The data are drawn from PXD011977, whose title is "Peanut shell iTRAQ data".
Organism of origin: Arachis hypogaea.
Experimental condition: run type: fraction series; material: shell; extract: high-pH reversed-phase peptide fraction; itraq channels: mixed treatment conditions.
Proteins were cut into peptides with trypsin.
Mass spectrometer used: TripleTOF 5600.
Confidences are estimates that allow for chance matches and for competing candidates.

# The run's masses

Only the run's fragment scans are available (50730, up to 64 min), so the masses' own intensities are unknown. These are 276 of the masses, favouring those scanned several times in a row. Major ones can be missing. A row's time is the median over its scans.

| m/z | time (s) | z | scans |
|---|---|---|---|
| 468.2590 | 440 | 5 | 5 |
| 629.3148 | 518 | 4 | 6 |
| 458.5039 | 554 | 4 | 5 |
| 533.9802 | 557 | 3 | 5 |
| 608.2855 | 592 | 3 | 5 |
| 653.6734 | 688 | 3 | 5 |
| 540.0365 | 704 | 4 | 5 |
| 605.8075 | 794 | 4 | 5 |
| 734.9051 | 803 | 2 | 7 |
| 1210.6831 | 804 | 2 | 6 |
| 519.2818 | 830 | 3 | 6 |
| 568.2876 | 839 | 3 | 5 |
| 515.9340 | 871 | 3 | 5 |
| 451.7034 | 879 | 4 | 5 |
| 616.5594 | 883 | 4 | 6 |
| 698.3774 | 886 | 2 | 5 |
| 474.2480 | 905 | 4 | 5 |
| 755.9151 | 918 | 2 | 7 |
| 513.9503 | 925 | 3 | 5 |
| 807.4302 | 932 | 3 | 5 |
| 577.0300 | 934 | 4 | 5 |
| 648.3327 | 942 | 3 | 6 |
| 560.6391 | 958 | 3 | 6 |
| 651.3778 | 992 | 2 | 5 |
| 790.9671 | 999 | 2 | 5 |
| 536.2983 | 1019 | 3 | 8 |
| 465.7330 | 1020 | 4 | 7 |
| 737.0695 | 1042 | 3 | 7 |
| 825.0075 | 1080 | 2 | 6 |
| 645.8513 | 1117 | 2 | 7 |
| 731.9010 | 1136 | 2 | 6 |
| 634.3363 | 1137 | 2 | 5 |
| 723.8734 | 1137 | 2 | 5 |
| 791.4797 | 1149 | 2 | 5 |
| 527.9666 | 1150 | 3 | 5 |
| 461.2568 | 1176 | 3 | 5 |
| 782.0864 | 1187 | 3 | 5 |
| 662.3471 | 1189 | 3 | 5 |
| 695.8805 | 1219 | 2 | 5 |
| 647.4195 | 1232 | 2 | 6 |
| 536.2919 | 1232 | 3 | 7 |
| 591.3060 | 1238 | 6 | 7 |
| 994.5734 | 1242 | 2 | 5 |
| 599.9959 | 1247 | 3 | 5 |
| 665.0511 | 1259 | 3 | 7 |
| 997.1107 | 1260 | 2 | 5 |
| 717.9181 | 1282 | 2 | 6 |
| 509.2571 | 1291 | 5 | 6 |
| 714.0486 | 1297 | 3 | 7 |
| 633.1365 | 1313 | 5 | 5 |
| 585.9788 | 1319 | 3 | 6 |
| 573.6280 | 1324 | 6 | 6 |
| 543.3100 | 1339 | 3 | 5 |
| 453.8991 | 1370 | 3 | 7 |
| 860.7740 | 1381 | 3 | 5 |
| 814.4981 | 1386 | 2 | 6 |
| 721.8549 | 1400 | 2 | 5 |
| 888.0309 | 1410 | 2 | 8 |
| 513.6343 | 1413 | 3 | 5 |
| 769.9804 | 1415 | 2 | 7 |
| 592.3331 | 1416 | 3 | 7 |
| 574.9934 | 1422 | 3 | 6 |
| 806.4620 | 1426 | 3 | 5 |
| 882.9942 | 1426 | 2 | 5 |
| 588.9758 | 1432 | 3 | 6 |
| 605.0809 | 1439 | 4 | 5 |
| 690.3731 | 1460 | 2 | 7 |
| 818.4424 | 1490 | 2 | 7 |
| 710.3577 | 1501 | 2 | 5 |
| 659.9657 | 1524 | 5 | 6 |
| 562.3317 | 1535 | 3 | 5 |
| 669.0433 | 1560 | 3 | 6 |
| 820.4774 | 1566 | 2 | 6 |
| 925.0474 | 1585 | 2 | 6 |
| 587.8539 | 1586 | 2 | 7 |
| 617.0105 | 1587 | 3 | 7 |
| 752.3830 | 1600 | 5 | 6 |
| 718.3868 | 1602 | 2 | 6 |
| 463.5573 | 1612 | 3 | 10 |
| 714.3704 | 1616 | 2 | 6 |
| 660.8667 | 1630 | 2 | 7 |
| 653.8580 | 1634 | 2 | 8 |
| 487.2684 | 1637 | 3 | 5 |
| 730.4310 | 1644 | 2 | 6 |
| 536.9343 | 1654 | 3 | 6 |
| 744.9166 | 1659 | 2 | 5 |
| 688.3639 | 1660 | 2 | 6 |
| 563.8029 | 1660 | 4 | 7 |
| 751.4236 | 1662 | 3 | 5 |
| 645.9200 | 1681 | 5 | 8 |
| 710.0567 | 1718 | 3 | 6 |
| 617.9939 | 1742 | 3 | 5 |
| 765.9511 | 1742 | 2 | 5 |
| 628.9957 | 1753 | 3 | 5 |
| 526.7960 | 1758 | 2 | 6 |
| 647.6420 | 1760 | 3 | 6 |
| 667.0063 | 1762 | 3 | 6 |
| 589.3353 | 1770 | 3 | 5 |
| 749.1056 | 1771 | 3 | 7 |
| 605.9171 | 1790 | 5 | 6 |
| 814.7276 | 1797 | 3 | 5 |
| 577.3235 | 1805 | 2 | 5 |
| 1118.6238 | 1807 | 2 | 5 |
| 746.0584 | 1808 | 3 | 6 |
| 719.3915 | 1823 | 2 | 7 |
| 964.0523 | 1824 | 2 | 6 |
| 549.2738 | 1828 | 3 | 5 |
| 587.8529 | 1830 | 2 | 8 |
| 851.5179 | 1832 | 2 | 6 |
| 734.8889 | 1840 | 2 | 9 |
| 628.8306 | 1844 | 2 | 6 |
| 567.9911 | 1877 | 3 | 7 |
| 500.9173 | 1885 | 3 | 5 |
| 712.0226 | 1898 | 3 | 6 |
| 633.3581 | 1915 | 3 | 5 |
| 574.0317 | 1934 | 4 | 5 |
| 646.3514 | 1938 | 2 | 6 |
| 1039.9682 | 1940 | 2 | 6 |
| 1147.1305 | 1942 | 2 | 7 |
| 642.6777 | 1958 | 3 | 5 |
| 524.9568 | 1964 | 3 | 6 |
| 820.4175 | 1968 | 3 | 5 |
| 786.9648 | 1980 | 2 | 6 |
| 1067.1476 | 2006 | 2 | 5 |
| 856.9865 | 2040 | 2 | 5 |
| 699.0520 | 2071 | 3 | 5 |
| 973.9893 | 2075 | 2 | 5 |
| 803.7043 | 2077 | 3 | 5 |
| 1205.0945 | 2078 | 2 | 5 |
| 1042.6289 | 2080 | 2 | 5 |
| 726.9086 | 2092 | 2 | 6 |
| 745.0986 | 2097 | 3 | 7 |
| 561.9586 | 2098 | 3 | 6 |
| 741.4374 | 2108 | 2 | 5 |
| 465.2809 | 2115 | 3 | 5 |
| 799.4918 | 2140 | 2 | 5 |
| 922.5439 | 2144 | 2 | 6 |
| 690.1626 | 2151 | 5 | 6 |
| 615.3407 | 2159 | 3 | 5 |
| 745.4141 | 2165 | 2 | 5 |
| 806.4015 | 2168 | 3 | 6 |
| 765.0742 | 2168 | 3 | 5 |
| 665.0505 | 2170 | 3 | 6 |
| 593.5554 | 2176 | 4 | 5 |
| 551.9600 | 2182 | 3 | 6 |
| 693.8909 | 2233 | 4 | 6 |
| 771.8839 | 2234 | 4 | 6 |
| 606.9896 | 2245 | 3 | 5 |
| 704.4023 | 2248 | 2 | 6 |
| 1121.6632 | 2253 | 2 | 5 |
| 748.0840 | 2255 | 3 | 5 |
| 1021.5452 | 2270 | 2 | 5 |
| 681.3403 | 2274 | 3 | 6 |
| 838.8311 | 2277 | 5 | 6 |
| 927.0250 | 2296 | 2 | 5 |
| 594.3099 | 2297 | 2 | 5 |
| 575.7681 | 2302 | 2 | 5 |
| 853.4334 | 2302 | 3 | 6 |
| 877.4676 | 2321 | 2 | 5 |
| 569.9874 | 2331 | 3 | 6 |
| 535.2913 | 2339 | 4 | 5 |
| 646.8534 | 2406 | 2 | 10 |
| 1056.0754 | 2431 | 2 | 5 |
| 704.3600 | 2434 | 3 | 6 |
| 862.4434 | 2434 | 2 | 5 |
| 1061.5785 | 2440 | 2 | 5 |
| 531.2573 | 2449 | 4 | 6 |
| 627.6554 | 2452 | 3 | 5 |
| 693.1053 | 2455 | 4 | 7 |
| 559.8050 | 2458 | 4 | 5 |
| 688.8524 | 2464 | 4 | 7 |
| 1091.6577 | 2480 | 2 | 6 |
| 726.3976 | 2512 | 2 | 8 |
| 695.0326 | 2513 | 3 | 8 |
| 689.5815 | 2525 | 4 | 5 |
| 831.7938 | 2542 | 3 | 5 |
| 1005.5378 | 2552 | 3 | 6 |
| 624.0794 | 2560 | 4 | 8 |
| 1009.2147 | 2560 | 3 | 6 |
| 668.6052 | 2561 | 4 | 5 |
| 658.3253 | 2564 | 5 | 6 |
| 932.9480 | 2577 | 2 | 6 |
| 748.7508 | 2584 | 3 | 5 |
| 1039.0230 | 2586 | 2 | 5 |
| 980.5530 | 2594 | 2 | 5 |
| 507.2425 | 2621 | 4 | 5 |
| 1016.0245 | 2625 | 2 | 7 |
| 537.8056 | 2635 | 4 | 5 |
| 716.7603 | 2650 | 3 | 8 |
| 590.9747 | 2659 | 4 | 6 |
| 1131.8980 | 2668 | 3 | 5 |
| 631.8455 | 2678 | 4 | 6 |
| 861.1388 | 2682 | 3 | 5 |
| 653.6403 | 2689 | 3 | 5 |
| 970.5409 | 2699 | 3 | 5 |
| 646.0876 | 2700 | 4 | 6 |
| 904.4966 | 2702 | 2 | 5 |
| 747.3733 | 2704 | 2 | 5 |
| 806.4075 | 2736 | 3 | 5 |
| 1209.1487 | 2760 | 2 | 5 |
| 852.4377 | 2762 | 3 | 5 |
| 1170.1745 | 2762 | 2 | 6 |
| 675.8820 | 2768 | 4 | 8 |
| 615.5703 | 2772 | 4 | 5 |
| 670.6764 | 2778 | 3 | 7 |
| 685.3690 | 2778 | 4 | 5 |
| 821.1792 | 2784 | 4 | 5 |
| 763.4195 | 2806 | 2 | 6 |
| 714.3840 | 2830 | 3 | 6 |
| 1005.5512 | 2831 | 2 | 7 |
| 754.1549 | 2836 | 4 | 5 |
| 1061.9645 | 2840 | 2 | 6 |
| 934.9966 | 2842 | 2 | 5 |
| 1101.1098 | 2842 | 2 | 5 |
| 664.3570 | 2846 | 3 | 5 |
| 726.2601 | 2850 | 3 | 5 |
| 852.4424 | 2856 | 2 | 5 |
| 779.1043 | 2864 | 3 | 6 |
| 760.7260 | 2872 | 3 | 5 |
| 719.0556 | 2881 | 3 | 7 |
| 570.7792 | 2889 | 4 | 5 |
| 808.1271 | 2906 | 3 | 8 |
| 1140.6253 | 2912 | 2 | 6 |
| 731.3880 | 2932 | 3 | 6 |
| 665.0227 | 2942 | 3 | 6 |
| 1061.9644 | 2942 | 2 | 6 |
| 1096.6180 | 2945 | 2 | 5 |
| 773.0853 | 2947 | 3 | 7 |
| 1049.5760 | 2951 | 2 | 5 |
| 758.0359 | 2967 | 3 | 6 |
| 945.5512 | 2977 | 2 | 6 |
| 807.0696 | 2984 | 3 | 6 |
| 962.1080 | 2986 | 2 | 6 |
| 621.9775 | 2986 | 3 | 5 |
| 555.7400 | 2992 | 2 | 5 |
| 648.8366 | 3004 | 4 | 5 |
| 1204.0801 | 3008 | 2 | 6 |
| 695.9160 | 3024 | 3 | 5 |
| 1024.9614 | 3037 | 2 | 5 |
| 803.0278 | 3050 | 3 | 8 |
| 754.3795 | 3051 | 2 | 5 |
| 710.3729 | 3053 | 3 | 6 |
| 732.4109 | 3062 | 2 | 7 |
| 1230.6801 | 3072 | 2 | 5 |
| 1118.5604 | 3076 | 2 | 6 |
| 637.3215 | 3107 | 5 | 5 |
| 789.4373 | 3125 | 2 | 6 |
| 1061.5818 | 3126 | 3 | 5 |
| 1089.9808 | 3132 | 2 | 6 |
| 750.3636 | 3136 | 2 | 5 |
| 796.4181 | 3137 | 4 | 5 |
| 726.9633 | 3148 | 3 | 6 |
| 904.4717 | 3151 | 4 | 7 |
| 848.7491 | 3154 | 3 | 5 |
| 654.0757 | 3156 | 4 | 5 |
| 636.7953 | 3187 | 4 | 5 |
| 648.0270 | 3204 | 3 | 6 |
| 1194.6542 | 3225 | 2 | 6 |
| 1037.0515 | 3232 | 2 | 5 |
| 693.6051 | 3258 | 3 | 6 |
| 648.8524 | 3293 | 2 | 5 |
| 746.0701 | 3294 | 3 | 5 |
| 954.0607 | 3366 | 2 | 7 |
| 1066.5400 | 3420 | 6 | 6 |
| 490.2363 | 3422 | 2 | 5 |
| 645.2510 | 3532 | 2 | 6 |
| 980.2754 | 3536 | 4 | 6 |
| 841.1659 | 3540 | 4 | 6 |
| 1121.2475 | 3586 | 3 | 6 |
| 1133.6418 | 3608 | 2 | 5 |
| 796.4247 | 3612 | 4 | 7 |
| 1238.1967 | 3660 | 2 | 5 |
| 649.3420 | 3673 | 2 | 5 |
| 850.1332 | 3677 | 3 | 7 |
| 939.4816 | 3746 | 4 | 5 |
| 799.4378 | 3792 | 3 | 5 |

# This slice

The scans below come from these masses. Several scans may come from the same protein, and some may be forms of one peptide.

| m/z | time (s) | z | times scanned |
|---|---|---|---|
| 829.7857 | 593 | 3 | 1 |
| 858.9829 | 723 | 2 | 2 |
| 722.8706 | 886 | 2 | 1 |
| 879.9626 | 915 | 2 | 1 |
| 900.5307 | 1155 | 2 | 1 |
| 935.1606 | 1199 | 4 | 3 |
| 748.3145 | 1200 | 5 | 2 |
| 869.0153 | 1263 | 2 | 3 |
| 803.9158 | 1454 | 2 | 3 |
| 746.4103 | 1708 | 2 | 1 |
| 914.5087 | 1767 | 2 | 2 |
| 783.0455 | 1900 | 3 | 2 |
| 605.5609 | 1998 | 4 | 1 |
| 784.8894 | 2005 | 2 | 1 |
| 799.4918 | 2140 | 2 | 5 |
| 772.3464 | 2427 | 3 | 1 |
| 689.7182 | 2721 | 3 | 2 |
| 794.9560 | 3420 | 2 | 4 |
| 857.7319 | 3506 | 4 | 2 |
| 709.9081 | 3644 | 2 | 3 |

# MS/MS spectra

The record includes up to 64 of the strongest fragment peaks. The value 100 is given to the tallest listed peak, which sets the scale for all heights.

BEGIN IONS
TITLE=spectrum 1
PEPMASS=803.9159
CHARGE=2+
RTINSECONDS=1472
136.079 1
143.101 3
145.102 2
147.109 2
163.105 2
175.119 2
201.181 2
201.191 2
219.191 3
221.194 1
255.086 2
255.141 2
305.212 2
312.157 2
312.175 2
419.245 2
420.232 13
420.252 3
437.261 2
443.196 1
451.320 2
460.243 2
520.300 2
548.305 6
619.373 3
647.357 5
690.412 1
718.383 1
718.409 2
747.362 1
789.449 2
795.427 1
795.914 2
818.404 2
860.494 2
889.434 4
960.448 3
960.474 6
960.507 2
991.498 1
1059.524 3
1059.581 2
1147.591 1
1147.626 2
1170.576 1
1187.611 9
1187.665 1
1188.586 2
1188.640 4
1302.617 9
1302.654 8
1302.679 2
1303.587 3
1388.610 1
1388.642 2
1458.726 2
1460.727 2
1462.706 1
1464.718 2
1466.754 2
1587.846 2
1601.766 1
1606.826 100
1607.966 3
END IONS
Putative IDs: {"(+304.21)-DQVAAAMGVMGPR": 0.99}
Protein: Sedoheptulose-1,7-bisphosphatase, chloroplastic (Ahy_A07g032659, A0A445C7I8)
Peak labels:
- 1606.83: prec
- 420.23: b1
- 1187.61: y12
- 960.47: y10
- 548.31: b2
- 647.36: b3
- 889.43: y9
- 1059.52: y11
- 619.37: a3
- 860.49: b6
- 305.21: tag ion
- 255.14: y2-NH3
- 818.40: y8
- 718.41: b4
- 789.45: b5
- 175.12: y1
- 520.30: a2
- 1170.58: y12-NH3
- 747.36: y7
- 690.41: a4
- 1147.59: b9

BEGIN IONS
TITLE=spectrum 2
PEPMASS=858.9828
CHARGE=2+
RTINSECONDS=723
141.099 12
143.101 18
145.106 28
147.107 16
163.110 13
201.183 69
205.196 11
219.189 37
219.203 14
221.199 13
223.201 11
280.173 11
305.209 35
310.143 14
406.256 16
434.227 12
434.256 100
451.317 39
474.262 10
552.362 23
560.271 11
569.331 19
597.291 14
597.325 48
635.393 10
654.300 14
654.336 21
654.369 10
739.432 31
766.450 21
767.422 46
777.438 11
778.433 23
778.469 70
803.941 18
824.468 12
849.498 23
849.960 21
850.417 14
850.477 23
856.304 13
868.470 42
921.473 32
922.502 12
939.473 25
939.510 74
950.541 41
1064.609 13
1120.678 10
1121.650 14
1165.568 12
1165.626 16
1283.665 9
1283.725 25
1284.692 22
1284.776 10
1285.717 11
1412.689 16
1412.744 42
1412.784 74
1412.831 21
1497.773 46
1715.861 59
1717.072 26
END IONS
Putative IDs: {"(+304.21)-EYGITAPETK(+304.21)": 0.99}
Protein: glycine--tRNA ligase (Ahy_A04g017085, A0A445D9W9)
Peak labels:
- 434.26: b1
- 939.51: b6
- 778.47: y4
- 597.33: b2
- 767.42: b4
- 868.47: b5
- 950.54: y6
- 451.32: y1
- 739.43: a4
- 1283.73: y9
- 850.48: prec-NH3²⁺
- 552.36: y2
- 849.50: y5
- 654.34: b3
- 569.33: a2
- 1165.63: b8
- 406.26: a1

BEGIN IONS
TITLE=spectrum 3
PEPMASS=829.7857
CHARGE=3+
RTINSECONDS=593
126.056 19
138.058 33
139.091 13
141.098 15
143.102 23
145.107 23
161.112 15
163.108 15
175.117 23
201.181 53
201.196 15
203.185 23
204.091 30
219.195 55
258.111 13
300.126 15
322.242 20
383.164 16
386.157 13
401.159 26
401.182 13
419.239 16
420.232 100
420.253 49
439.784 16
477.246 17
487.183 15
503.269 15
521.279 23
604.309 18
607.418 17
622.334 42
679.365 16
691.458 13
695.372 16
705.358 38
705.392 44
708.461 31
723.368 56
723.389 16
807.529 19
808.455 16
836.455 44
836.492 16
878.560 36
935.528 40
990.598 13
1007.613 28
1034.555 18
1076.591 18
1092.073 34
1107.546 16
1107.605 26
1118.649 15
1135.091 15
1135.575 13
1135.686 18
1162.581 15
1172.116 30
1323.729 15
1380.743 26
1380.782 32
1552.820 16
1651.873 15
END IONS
Putative IDs: {"(+304.21)-DTTTIVGDGSTQEAVTK(+304.21)R": 0.99}
Protein: RuBisCO large subunit-binding protein subunit beta (Ahy_A07g036958, A0A445CHG7)
Peak labels:
- 420.23: b1
- 836.46: b5
- 622.33: b3
- 935.53: b6
- 705.36: b4-H2O
- 878.56: y5
- 1380.78: y10
- 708.46: y3
- 1007.61: y6
- 1107.61: b8
- 175.12: y1
- 521.28: b2
- 807.53: y4
- 604.31: b3-H2O
- 1034.56: y17²⁺
- 1135.69: y7
- 607.42: y2
- 439.78: y5²⁺
- 723.39: b4
- 1552.82: y12
- 1118.65: y7-NH3
- 1323.73: y9
- 503.27: b2-H2O
- 1651.87: y13
- 990.60: y6-NH3

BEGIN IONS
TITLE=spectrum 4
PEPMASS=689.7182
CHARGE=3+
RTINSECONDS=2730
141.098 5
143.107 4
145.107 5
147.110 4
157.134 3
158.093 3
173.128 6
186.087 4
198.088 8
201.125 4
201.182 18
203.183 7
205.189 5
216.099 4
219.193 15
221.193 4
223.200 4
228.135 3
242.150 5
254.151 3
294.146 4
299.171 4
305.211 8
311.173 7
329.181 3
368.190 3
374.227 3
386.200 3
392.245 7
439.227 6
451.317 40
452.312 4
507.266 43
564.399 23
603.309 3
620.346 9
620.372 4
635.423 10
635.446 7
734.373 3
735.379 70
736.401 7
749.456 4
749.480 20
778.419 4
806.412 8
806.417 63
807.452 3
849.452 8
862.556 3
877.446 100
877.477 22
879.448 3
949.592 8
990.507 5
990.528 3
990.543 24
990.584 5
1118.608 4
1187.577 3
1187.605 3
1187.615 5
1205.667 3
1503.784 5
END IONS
Putative IDs: {"(+304.21)-SDIDAALQSLNALK(+304.21)": 0.99}
Protein: glycine--tRNA ligase (Ahy_A04g017085, A0A445D9W9)
Peak labels:
- 877.45: b6
- 735.38: b4
- 806.42: b5
- 507.27: b2
- 451.32: y1
- 990.54: b7
- 564.40: y2
- 749.48: y4
- 620.35: b3
- 198.09: QS-H2O internal
- 949.59: y6
- 849.45: a6
- 305.21: tag ion
- 392.25: b1
- 635.45: y3
- 242.15: LQ internal
- 1503.78: b12
- 1187.62: b9-H2O
- 299.17: LNA internal
- 186.09: NA internal
- 1118.61: b8
- 778.42: a5
- 216.10: QS internal
- 386.20: SLNA internal
- 329.18: LQS internal
- 862.56: y5
- 228.14: LN internal
- 158.09: NA-CO internal

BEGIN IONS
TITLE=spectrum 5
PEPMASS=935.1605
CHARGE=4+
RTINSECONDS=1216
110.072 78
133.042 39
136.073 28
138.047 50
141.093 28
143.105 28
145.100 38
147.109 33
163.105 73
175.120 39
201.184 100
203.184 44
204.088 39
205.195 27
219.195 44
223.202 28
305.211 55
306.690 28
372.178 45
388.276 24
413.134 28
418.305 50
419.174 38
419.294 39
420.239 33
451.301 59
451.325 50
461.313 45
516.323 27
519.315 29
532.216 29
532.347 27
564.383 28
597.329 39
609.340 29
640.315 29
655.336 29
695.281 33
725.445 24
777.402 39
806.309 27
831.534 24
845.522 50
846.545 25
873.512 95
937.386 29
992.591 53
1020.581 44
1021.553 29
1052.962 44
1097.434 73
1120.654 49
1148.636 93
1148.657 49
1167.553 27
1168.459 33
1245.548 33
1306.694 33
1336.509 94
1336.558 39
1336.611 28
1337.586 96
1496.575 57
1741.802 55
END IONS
Putative IDs: {"(+304.21)-RAPPFFQC(+57.02)TC(+57.02)GDTFDHC(+57.02)PAAC(+57.02)NQC(+57.02)VC(+57.02)TR": 0.90}
Protein: Bowman-Birk type proteinase inhibitor B-II (DS421_19g657400, A0A6B9V9B1)
Peak labels:
- 873.51: b5
- 110.07: imm H
- 1097.43: y8
- 1496.58: y12
- 305.21: tag ion
- 1741.80: b12
- 992.59: a6
- 845.52: a5
- 1148.66: b7
- 1120.65: a7
- 461.31: b1
- 1052.96: b15²⁺
- 1020.58: b6
- 133.04: imm C(cam)
- 175.12: y1
- 1336.56: y11
- 419.17: y3-NH3
- 695.28: y5
- 1168.46: y9
- 937.39: y7
- 306.69: b3-NH3²⁺
- 532.35: b2
- 806.31: y6-NH3

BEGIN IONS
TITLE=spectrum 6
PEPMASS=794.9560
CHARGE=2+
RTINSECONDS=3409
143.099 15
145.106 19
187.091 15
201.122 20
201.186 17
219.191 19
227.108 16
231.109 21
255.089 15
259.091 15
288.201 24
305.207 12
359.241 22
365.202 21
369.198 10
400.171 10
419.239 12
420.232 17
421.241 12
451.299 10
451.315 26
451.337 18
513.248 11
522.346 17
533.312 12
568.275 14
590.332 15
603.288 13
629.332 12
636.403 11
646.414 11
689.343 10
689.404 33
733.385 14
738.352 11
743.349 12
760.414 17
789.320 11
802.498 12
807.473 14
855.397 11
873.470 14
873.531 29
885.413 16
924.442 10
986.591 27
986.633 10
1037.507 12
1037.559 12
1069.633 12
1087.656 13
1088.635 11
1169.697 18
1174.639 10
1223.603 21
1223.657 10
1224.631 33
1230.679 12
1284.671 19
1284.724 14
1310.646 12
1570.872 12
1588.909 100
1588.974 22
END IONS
Putative IDs: {"(+304.21)-DLINILEDAIR": 0.90}
Protein: RuBisCO large subunit-binding protein subunit beta (Ahy_A07g036958, A0A445CHG7)
Peak labels:
- 873.53: b5
- 288.20: y2
- 359.24: y3
- 1169.70: y10
- 420.23: b1
- 1284.72: b9-NH3
- 1230.68: b8
- 646.41: b3
- 986.63: b6

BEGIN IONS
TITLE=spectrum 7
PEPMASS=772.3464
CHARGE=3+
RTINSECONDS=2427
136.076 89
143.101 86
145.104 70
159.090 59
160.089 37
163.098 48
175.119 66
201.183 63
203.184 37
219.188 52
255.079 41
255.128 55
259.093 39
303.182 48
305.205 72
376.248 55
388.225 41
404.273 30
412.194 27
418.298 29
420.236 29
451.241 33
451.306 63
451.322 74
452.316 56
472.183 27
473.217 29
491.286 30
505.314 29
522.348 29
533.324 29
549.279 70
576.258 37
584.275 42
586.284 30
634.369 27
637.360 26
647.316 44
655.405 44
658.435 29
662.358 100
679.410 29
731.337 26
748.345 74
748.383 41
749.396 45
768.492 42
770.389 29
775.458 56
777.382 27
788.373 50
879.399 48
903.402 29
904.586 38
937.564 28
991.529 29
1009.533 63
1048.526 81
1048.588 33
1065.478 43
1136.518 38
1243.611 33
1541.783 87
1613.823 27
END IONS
Putative IDs: {"(+304.21)-DELLESGMADAMTASADQR": 0.99}
Protein: Vesicle transport v-SNARE N-terminal domain-containing protein (Ahy_A10g047610, A0A445B322)
Peak labels:
- 662.36: b3
- 1048.53: b7
- 748.35: y7
- 549.28: b2
- 175.12: y1
- 775.46: b4
- 303.18: y2
- 879.40: y8
- 647.32: y6
- 1065.48: y10
- 1136.52: y11
- 420.24: b1
- 991.53: b6
- 634.37: a3
- 731.34: y7-NH3

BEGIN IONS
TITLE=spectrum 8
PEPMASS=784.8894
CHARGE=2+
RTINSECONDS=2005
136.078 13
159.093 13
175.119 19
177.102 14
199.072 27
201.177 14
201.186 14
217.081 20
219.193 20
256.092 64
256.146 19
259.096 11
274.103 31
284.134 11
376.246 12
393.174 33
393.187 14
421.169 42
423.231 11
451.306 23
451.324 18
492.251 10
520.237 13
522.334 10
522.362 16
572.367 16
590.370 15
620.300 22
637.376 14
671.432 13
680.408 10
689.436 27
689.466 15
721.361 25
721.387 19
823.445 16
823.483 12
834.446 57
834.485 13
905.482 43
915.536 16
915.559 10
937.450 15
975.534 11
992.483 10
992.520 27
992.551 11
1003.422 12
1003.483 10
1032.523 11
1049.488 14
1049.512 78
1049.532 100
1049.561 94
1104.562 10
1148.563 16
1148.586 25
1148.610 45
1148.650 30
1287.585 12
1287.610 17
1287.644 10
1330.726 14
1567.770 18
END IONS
Putative IDs: {"DTGFVGSALTSNMIR": 0.99}
Protein: Methanethiol oxidase (Ahy_B04g069106, A0A444ZBQ0)
Peak labels:
- 1049.53: y10
- 256.09: b3-H2O
- 834.45: y7
- 1148.61: y11
- 905.48: y8
- 421.17: b4
- 393.17: a4
- 274.10: b3
- 199.07: b2-H2O
- 992.52: y9
- 721.36: y6
- 217.08: b2
- 175.12: y1
- 520.24: b5
- 1032.52: y10-NH3

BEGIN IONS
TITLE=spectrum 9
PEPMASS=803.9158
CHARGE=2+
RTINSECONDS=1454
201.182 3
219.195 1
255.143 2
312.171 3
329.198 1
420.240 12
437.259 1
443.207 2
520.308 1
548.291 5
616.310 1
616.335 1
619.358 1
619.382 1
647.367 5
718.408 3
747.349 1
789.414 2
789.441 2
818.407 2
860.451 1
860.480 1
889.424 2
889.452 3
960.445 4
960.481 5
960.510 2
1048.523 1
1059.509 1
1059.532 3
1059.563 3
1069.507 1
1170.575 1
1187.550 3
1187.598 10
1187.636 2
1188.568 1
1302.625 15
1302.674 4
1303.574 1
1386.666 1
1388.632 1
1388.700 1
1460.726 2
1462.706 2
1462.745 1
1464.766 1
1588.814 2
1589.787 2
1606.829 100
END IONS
The same precursor as scan 1 and at about the same time. Recurring here: scan 1's b4, b5, b6, y8, y9, y10, y11 and y12.
Putative IDs: {"(+304.21)-DQVAAAMGVMGPR": 0.99}
Protein: Sedoheptulose-1,7-bisphosphatase, chloroplastic (Ahy_A07g032659, A0A445C7I8)
Peak labels:
- 1606.83: prec
- 420.24: b1
- 1187.60: y12
- 548.29: b2
- 960.48: y10
- 647.37: b3
- 1059.53: y11
- 312.17: y3-NH3
- 718.41: b4
- 889.45: y9
- 818.41: y8
- 443.21: y4-NH3
- 789.44: b5
- 255.14: y2-NH3
- 1048.52: b8
- 860.48: b6
- 619.38: a3
- 616.34: y6
- 1170.58: y12-NH3
- 520.31: a2
- 329.20: y3

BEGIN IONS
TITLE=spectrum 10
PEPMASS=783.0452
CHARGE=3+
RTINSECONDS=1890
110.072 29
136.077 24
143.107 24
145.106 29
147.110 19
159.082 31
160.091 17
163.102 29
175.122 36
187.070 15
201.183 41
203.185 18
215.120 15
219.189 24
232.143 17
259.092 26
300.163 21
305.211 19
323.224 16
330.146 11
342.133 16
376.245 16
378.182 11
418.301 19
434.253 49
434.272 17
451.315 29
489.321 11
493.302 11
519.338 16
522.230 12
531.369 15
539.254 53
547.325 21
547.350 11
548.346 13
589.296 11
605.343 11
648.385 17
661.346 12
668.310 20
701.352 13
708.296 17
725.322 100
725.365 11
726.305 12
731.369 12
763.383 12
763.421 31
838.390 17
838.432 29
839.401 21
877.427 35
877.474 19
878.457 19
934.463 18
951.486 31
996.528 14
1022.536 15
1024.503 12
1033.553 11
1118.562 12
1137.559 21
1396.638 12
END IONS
Putative IDs: {"(+304.21)-EITDNFGEN(+0.98)ALIGEGSYGR": 0.75, "(+304.21)-EITDN(+0.98)FGENALIGEGSYGR": 0.15, "(+304.21)-EITDNFGENALIGEGSYGR isolated at M+1": 0.05}
Protein: non-specific serine/threonine protein kinase (Ahy_B06g080774, A0A444YIX7)
Peak labels (top candidate):
- 725.32: y7
- 539.25: y5
- 434.25: b1
- 175.12: y1
- 763.42: b4
- 951.49: y9
- 136.08: imm Y
- 1137.56: y11
- 668.31: y6
- 934.46: y9-NH3
- 708.30: y7-NH3
- 838.39: y8
- 648.39: b3
- 232.14: y2
- 519.34: a2
- 1022.54: y10
- 522.23: y5-NH3
- 1396.64: b10
- 378.18: y3-NH3
- 547.35: b2

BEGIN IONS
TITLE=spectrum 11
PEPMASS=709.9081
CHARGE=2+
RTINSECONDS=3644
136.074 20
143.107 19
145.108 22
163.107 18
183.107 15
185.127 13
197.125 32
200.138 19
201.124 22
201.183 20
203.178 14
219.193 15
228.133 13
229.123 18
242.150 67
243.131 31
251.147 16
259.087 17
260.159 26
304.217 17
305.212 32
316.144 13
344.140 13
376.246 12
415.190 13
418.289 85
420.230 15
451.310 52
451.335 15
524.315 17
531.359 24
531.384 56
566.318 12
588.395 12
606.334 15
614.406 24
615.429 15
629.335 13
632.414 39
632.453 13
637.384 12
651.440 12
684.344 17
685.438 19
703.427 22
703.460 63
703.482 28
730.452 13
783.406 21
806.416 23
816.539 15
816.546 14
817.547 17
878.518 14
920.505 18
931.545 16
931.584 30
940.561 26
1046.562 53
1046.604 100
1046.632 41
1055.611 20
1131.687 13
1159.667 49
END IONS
Putative IDs: {"(+304.21)-LLTALDDLQI": 0.99}
Protein: SNARE-interacting protein KEULE (Ahy_A01g002673, A0A445ER55)
Peak labels:
- 1046.60: b7
- 418.29: b1
- 242.15: y2-H2O
- 703.46: b4
- 531.38: b2
- 1159.67: b8
- 305.21: tag ion
- 243.13: y2-NH3
- 931.58: b6
- 260.16: y2
- 614.41: b3-H2O
- 816.55: b5
- 1131.69: a8

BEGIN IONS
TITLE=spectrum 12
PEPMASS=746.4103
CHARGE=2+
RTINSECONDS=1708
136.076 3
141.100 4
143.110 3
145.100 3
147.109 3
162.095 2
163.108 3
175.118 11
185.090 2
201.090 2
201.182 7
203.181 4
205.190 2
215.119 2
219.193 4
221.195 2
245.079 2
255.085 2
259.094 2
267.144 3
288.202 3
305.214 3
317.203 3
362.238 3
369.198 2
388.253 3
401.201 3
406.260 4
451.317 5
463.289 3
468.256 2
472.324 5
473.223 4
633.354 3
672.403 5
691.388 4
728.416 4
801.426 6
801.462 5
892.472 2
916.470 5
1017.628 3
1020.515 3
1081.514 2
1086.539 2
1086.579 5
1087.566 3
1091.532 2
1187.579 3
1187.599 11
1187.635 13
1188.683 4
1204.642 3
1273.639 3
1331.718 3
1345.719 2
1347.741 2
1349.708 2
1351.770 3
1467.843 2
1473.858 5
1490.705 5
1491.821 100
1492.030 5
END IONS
Putative IDs: {"(+304.21)-TGIDEAEALIR": 0.99}
Protein: Vesicle transport v-SNARE N-terminal domain-containing protein (Ahy_A10g047610, A0A445B322)
Peak labels:
- 175.12: y1
- 916.47: y8
- 1086.58: y10
- 801.46: y7
- 672.40: y6
- 472.32: y4
- 691.39: b4
- 406.26: b1
- 288.20: y2
- 1020.52: b7
- 463.29: b2
- 305.21: tag ion
- 1204.64: b9
- 1091.53: b8

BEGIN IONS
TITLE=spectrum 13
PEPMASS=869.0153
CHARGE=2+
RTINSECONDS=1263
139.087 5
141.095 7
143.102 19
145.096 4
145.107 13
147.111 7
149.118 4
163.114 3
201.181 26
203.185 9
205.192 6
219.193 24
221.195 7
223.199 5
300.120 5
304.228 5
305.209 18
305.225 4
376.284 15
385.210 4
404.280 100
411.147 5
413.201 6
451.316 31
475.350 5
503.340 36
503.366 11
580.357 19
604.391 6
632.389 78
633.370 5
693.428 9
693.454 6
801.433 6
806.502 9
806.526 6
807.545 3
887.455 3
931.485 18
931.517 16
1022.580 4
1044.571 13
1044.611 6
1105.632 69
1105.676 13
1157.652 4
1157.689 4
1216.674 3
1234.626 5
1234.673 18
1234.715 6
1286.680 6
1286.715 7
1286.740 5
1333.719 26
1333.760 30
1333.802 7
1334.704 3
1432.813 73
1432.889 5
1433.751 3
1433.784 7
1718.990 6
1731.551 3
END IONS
Putative IDs: {"(+304.21)-VVEPSDIIEK(+304.21)": 0.99}
Protein: Methanethiol oxidase (Ahy_B04g069106, A0A444ZBQ0)
Peak labels:
- 404.28: b1
- 632.39: b3
- 1105.63: y7
- 503.34: b2
- 451.32: y1
- 1333.76: y9
- 580.36: y2
- 305.21: tag ion
- 1234.67: y8
- 931.52: b6
- 376.28: a1
- 1044.57: b7
- 1286.72: b9
- 806.53: y4
- 413.20: VEPS internal
- 693.45: y3
- 604.39: a3
- 475.35: a2
- 300.12: PSD internal
- 1157.69: b8
- 1216.67: y8-H2O

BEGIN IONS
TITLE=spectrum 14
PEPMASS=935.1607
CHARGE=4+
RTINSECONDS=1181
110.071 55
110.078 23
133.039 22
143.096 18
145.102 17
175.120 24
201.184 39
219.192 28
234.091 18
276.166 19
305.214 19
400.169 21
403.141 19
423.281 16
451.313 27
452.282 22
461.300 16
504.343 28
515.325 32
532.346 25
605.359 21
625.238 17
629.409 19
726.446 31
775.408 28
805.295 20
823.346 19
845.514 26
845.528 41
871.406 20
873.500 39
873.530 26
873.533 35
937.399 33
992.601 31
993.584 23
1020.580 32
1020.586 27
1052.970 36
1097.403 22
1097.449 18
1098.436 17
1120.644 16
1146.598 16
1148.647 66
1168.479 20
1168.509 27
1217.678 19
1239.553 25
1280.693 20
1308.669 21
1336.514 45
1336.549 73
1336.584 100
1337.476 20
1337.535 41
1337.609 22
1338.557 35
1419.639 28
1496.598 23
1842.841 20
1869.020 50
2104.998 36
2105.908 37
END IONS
Same precursor as scan 5. The peaks in common include that scan's b7, b15²⁺, y1, y7, y8, y9, y11 and y12.
Putative IDs: {"(+304.21)-RAPPFFQC(+57.02)TC(+57.02)GDTFDHC(+57.02)PAAC(+57.02)NQC(+57.02)VC(+57.02)TR": 0.99}
Protein: Bowman-Birk type proteinase inhibitor B-II (DS421_19g657400, A0A6B9V9B1)
Peak labels:
- 1336.55: y11
- 1148.65: b7
- 110.07: imm H
- 845.53: a5
- 1052.97: b15²⁺
- 937.40: y7
- 515.33: b2-NH3
- 992.60: a6
- 726.45: b4
- 1020.59: b6
- 873.53: b5
- 532.35: b2
- 175.12: y1
- 1496.60: y12
- 1308.67: b8
- 1168.48: y9
- 871.41: b12²⁺
- 1842.84: b13
- 403.14: C(+57.02)NQ internal
- 305.21: tag ion
- 629.41: b3
- 276.17: y2
- 823.35: y6
- 1097.45: y8

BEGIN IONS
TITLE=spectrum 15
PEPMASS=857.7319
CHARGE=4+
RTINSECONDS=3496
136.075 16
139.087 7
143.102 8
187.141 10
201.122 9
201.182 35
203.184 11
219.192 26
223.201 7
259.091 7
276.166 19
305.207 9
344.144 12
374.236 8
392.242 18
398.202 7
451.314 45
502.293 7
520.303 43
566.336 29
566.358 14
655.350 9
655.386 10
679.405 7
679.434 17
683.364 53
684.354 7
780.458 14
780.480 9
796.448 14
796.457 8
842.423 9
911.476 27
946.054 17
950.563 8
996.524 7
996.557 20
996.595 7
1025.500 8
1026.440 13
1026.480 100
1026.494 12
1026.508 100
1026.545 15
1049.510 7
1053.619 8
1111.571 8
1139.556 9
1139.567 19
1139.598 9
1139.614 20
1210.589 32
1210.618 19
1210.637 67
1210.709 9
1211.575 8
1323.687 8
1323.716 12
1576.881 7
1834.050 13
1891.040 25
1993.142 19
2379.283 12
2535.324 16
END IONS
Putative IDs: {"(+304.21)-SQYLDDIAILTGGTVIREEVGLTLDK(+304.21)": 0.99}
Protein: RuBisCO large subunit-binding protein subunit beta (Ahy_A07g036958, A0A445CHG7)
Peak labels:
- 1026.51: b6
- 683.36: b3
- 451.31: y1
- 520.30: b2
- 566.34: y2
- 911.48: b5
- 996.56: y16²⁺
- 1210.62: b8
- 392.24: b1
- 946.05: y15²⁺
- 679.43: y3
- 136.08: imm Y
- 2535.32: b21
- 780.46: y11-NH3²⁺
- 796.45: b4
- 1834.05: y14
- 344.14: LDD internal
- 1323.72: b9
- 2379.28: b19
- 780.48: y4
- 1139.60: b7
- 201.12: TV internal
- 259.09: EE internal
- 502.29: b2-H2O
- 1576.88: b12-H2O

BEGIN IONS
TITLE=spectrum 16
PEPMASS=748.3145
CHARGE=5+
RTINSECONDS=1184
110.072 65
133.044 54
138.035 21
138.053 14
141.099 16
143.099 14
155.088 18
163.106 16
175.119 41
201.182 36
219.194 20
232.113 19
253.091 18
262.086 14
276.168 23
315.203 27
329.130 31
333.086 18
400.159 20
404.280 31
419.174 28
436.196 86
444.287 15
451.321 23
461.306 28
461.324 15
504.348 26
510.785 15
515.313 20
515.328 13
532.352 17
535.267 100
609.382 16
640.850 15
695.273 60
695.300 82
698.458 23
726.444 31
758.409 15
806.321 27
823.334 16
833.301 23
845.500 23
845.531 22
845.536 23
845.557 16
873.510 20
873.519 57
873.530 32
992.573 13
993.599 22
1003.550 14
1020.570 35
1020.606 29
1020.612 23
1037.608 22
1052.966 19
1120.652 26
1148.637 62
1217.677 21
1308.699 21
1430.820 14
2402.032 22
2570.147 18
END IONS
Same neutral mass as scan 5, in a different charge state. Recurring here: scan 5's b1, b2, b5, b7, b15²⁺ and y1.
Putative IDs: {"(+304.21)-RAPPFFQC(+57.02)TC(+57.02)GDTFDHC(+57.02)PAAC(+57.02)NQC(+57.02)VC(+57.02)TR": 0.99}
Protein: Bowman-Birk type proteinase inhibitor B-II (DS421_19g657400, A0A6B9V9B1)
Peak labels:
- 535.27: y4
- 436.20: y3
- 695.30: y5
- 110.07: imm H
- 1148.64: b7
- 133.04: imm C(cam)
- 175.12: y1
- 873.53: b5
- 329.13: C(+57.02)PA internal
- 726.44: b4
- 1020.61: b6
- 419.17: y3-NH3
- 461.31: b1
- 315.20: b3²⁺
- 806.32: y6-NH3
- 504.35: a2
- 1120.65: a7
- 276.17: y2
- 698.46: a4
- 845.53: a5
- 2402.03: b17
- 1308.70: b8
- 400.16: FDH internal
- 1052.97: b15²⁺
- 333.09: C(+57.02)GD internal
- 253.09: DH internal
- 2570.15: b19
- 532.35: b2
- 1003.55: b6-NH3
- 262.09: C(+57.02)T internal
- 515.33: b2-NH3

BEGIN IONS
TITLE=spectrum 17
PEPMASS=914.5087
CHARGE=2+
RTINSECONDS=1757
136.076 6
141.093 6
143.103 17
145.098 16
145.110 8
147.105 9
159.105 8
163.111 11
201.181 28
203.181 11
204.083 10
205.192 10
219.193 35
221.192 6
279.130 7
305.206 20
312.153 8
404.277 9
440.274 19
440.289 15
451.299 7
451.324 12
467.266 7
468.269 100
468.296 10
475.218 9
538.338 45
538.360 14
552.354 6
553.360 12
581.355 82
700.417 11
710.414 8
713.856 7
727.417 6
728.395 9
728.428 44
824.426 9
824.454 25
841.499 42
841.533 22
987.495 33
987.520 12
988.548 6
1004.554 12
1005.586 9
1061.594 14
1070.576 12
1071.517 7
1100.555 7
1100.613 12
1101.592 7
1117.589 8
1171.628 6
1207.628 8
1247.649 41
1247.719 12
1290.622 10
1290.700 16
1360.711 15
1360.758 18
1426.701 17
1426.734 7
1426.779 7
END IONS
Putative IDs: {"(+304.21)-YIFIYGGGDSK(+304.21)": 0.99}
Protein: Protein SIEVE ELEMENT OCCLUSION B (Ahy_B09g097957, A0A444XQB3)
Peak labels:
- 468.27: b1
- 581.36: b2
- 728.43: b3
- 841.50: b4
- 1247.65: y9
- 987.50: y7
- 824.45: y6
- 440.27: a1
- 1360.76: y10
- 538.36: y2
- 1061.59: b6
- 451.32: y1
- 553.36: a2
- 1100.61: b7-H2O
- 710.41: b3-H2O
- 136.08: imm Y

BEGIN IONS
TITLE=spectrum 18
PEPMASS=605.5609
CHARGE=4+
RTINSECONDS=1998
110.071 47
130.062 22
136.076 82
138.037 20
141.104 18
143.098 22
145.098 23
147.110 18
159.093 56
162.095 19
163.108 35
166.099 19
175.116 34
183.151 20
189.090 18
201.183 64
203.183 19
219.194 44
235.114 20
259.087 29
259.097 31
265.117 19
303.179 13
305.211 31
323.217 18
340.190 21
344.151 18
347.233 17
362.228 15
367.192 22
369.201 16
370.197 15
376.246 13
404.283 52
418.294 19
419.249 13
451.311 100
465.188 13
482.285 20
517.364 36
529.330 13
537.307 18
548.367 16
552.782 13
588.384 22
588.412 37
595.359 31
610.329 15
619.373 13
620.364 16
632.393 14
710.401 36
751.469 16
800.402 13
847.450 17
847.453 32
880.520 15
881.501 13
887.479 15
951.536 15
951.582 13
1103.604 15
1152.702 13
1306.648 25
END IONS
Putative IDs: {"(+304.21)-VLAYEYASNGSLHDILHGR": 0.99}
Protein: non-specific serine/threonine protein kinase (Ahy_B06g080774, A0A444YIX7)
Peak labels:
- 136.08: imm Y
- 404.28: b1
- 110.07: imm H
- 588.41: b3
- 517.36: b2
- 710.40: y6
- 175.12: y1
- 847.45: y7
- 595.36: y5
- 305.21: tag ion
- 482.29: y4
- 369.20: y3
- 751.47: b4
- 880.52: b5

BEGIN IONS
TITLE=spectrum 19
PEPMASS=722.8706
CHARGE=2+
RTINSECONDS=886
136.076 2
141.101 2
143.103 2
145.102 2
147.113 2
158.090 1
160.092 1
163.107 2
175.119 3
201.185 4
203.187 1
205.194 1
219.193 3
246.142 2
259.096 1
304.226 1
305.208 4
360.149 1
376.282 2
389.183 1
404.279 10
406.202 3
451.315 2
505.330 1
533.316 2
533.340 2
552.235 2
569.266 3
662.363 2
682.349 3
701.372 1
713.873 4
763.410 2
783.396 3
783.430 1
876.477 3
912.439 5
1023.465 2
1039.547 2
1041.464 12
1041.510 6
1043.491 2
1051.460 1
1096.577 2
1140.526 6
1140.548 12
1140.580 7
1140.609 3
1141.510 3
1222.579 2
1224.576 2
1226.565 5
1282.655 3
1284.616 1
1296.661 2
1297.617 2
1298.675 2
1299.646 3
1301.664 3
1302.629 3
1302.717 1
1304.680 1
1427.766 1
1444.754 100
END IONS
Putative IDs: {"(+304.21)-VEETLYGSSR": 0.99}
Protein: Sedoheptulose-1,7-bisphosphatase, chloroplastic (Ahy_A07g032659, A0A445C7I8)
Peak labels:
- 1444.75: prec
- 404.28: b1
- 912.44: y8
- 713.87: prec-H2O²⁺
- 783.40: y7
- 406.20: y4
- 682.35: y6
- 569.27: y5
- 175.12: y1
- 763.41: b4
- 1023.47: y9-H2O
- 533.32: b2
- 136.08: imm Y
- 662.36: b3
- 1039.55: b6
- 552.24: y5-NH3
- 1096.58: b7
- 376.28: a1
- 505.33: a2
- 158.09: y1-NH3

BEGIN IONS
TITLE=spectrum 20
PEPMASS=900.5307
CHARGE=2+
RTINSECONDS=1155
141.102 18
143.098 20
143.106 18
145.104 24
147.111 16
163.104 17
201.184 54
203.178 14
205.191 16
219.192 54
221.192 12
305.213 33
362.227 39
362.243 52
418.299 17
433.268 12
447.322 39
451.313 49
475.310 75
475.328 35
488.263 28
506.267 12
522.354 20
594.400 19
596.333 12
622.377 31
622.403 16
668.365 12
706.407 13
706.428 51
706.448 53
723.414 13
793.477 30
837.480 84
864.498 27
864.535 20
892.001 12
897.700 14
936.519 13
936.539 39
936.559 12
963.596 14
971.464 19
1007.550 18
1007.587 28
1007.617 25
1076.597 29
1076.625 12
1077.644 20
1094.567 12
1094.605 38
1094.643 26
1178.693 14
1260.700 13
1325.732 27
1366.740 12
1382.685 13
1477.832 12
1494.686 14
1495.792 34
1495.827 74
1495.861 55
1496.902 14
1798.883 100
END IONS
Putative IDs: {"(+304.21)-GIFTNVASPSAK(+304.21)": 0.99}
Protein: Sedoheptulose-1,7-bisphosphatase, chloroplastic (Ahy_A07g032659, A0A445C7I8)
Peak labels:
- 837.48: b5
- 475.31: b2
- 706.45: y4
- 451.31: y1
- 936.54: b6
- 447.32: a2
- 1094.61: b8
- 305.21: tag ion
- 622.38: b3
- 793.48: y5
- 1076.60: b8-H2O
- 1007.59: b7
- 864.50: y6
- 1325.73: y10
- 522.35: y2
- 594.40: a3
- 963.60: y7
- 1260.70: b10-H2O
- 892.00: prec-NH3²⁺

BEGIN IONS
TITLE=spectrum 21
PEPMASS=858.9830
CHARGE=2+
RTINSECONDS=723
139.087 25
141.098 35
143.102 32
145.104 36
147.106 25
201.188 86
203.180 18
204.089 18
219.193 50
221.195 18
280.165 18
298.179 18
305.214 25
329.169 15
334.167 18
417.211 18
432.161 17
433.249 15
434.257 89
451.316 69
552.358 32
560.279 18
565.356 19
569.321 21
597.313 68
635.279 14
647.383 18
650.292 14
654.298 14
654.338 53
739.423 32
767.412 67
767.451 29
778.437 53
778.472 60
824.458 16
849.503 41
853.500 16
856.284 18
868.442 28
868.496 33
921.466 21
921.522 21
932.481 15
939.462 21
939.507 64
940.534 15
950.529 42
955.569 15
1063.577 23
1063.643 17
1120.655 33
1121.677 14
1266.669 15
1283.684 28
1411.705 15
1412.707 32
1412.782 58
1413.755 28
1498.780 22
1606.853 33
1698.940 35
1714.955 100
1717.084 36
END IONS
The same precursor as scan 2 and at about the same time. The peaks in common include scan 2's b3, b4, b6, y1, y2, y4, y5 and y6.
Putative IDs: {"(+304.21)-EYGITAPETK(+304.21)": 0.99}
Protein: glycine--tRNA ligase (Ahy_A04g017085, A0A445D9W9)
Peak labels:
- 434.26: b1
- 451.32: y1
- 597.31: b2
- 767.41: b4
- 939.51: b6
- 778.47: y4
- 654.34: b3
- 950.53: y6
- 849.50: y5
- 1120.66: y8
- 552.36: y2
- 739.42: a4
- 305.21: tag ion
- 569.32: a2
- 1063.64: y7
- 1266.67: b9

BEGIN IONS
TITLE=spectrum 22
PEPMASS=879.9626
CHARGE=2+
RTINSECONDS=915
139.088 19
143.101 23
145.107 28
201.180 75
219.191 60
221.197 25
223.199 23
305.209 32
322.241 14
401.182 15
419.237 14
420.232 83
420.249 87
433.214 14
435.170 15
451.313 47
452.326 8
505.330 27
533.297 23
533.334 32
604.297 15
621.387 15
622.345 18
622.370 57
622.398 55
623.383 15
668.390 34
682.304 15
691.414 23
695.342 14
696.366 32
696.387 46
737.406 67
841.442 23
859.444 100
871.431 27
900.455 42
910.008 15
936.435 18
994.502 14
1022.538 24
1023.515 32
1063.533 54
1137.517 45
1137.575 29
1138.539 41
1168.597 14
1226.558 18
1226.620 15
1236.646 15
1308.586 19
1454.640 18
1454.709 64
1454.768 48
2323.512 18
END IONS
Putative IDs: {"(+304.21)-DLYYYN(+0.98)GNK(+304.21)": 0.99}
Protein: glycine--tRNA ligase (Ahy_A04g017085, A0A445D9W9)
Peak labels:
- 859.44: b4
- 420.23: b1
- 737.41: y4
- 622.37: y3
- 1063.53: y6
- 451.31: y1
- 696.39: b3
- 1137.52: b6
- 900.46: y5
- 668.39: a3
- 305.21: tag ion
- 533.33: b2
- 871.43: prec-NH3²⁺
- 505.33: a2
- 841.44: b4-H2O
- 1308.59: b8
- 1226.62: y7

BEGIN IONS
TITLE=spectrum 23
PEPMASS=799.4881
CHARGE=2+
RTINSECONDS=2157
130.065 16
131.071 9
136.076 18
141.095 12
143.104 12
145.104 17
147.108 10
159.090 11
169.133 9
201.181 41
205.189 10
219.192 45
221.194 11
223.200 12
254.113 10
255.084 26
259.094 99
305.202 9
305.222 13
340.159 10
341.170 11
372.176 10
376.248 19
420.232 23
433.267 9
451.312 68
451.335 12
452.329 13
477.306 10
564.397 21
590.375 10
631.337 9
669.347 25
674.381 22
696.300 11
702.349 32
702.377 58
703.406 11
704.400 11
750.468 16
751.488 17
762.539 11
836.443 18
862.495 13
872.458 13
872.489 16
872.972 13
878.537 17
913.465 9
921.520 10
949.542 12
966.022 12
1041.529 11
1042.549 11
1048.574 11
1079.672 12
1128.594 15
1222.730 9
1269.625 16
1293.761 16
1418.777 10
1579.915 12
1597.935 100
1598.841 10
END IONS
Putative IDs: {"(+304.21)-ATIMDLVVK(+304.21)": 0.90}
Protein: FAM86 N-terminal domain-containing protein (Ahy_B06g081092, A0A444YK47)
Peak labels:
- 451.31: y1
- 376.25: b1
- 836.44: b5
- 949.54: b6
- 762.54: y4
- 703.41: b4-H2O
- 477.31: b2
- 590.38: b3
- 1222.73: y8

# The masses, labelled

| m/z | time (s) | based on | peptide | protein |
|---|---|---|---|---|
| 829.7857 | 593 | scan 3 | (+304.21)-DTTTIVGDGSTQEAVTK(+304.21)R | RuBisCO large subunit-binding protein subunit beta (A0A445CHG7) |
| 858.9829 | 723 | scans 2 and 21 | (+304.21)-EYGITAPETK(+304.21) | glycine--tRNA ligase (A0A445D9W9) |
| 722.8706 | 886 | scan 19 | (+304.21)-VEETLYGSSR | Sedoheptulose-1,7-bisphosphatase, chloroplastic (A0A445C7I8) |
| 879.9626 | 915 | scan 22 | (+304.21)-DLYYYN(+0.98)GNK(+304.21) | glycine--tRNA ligase (A0A445D9W9) |
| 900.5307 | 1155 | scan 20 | (+304.21)-GIFTNVASPSAK(+304.21) | Sedoheptulose-1,7-bisphosphatase, chloroplastic (A0A445C7I8) |
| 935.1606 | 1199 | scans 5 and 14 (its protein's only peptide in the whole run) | (+304.21)-RAPPFFQC(+57.02)TC(+57.02)GDTFDHC(+57.02)PAAC(+57.02)NQC(+57.02)VC(+57.02)TR | Bowman-Birk type proteinase inhibitor B-II (A0A6B9V9B1) (rests on one peptide) |
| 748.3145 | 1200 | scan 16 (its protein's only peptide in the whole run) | (+304.21)-RAPPFFQC(+57.02)TC(+57.02)GDTFDHC(+57.02)PAAC(+57.02)NQC(+57.02)VC(+57.02)TR | Bowman-Birk type proteinase inhibitor B-II (A0A6B9V9B1) (rests on one peptide) |
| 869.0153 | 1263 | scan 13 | (+304.21)-VVEPSDIIEK(+304.21) | Methanethiol oxidase (A0A444ZBQ0) |
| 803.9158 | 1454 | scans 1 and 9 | (+304.21)-DQVAAAMGVMGPR | Sedoheptulose-1,7-bisphosphatase, chloroplastic (A0A445C7I8) |
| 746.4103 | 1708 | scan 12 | (+304.21)-TGIDEAEALIR | Vesicle transport v-SNARE N-terminal domain-containing protein (A0A445B322) |
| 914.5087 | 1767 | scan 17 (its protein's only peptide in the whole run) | (+304.21)-YIFIYGGGDSK(+304.21) | Protein SIEVE ELEMENT OCCLUSION B (A0A444XQB3) (rests on one peptide) |
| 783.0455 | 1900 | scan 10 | (+304.21)-EITDNFGEN(+0.98)ALIGEGSYGR (modification uncertain) | non-specific serine/threonine protein kinase (A0A444YIX7) |
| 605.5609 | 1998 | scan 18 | (+304.21)-VLAYEYASNGSLHDILHGR | non-specific serine/threonine protein kinase (A0A444YIX7) |
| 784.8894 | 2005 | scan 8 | DTGFVGSALTSNMIR | Methanethiol oxidase (A0A444ZBQ0) |
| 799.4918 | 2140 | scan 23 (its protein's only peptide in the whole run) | (+304.21)-ATIMDLVVK(+304.21) | FAM86 N-terminal domain-containing protein (A0A444YK47) (rests on one peptide) |
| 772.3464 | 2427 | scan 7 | (+304.21)-DELLESGMADAMTASADQR | Vesicle transport v-SNARE N-terminal domain-containing protein (A0A445B322) |
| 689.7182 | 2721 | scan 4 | (+304.21)-SDIDAALQSLNALK(+304.21) | glycine--tRNA ligase (A0A445D9W9) |
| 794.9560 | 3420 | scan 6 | (+304.21)-DLINILEDAIR | RuBisCO large subunit-binding protein subunit beta (A0A445CHG7) |
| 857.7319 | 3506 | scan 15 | (+304.21)-SQYLDDIAILTGGTVIREEVGLTLDK(+304.21) | RuBisCO large subunit-binding protein subunit beta (A0A445CHG7) |
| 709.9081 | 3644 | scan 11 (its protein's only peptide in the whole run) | (+304.21)-LLTALDDLQI | SNARE-interacting protein KEULE (A0A445ER55) (rests on one peptide) |

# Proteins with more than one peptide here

- Scans 1, 9, 19 and 20: 3 peptides of Sedoheptulose-1,7-bisphosphatase, chloroplastic (Ahy_A07g032659, A0A445C7I8). These scans cover residues 276-288, 374-385 and 440-449 of its 460 residues.
- Scans 2, 4, 21 and 22: 3 peptides of glycine--tRNA ligase (Ahy_A04g017085, A0A445D9W9). These scans cover residues 72-85, 251-260 and 301-309 of its 469 residues.
- Scans 3, 6 and 15: 3 peptides of RuBisCO large subunit-binding protein subunit beta (Ahy_A07g036958, A0A445CHG7). These scans cover residues 288-298, 342-367 and 384-401 of its 602 residues.
- Scans 7 and 12: 2 peptides of Vesicle transport v-SNARE N-terminal domain-containing protein (Ahy_A10g047610, A0A445B322). These scans cover residues 43-53 and 102-120 of its 221 residues.
- Scans 8 and 13: 2 peptides of Methanethiol oxidase (Ahy_B04g069106, A0A444ZBQ0). These scans cover residues 127-136 and 288-302 of its 498 residues.
- Scans 10 and 18: 2 peptides of non-specific serine/threonine protein kinase (Ahy_B06g080774, A0A444YIX7). These scans cover residues 157-175 and 231-249 of its 454 residues.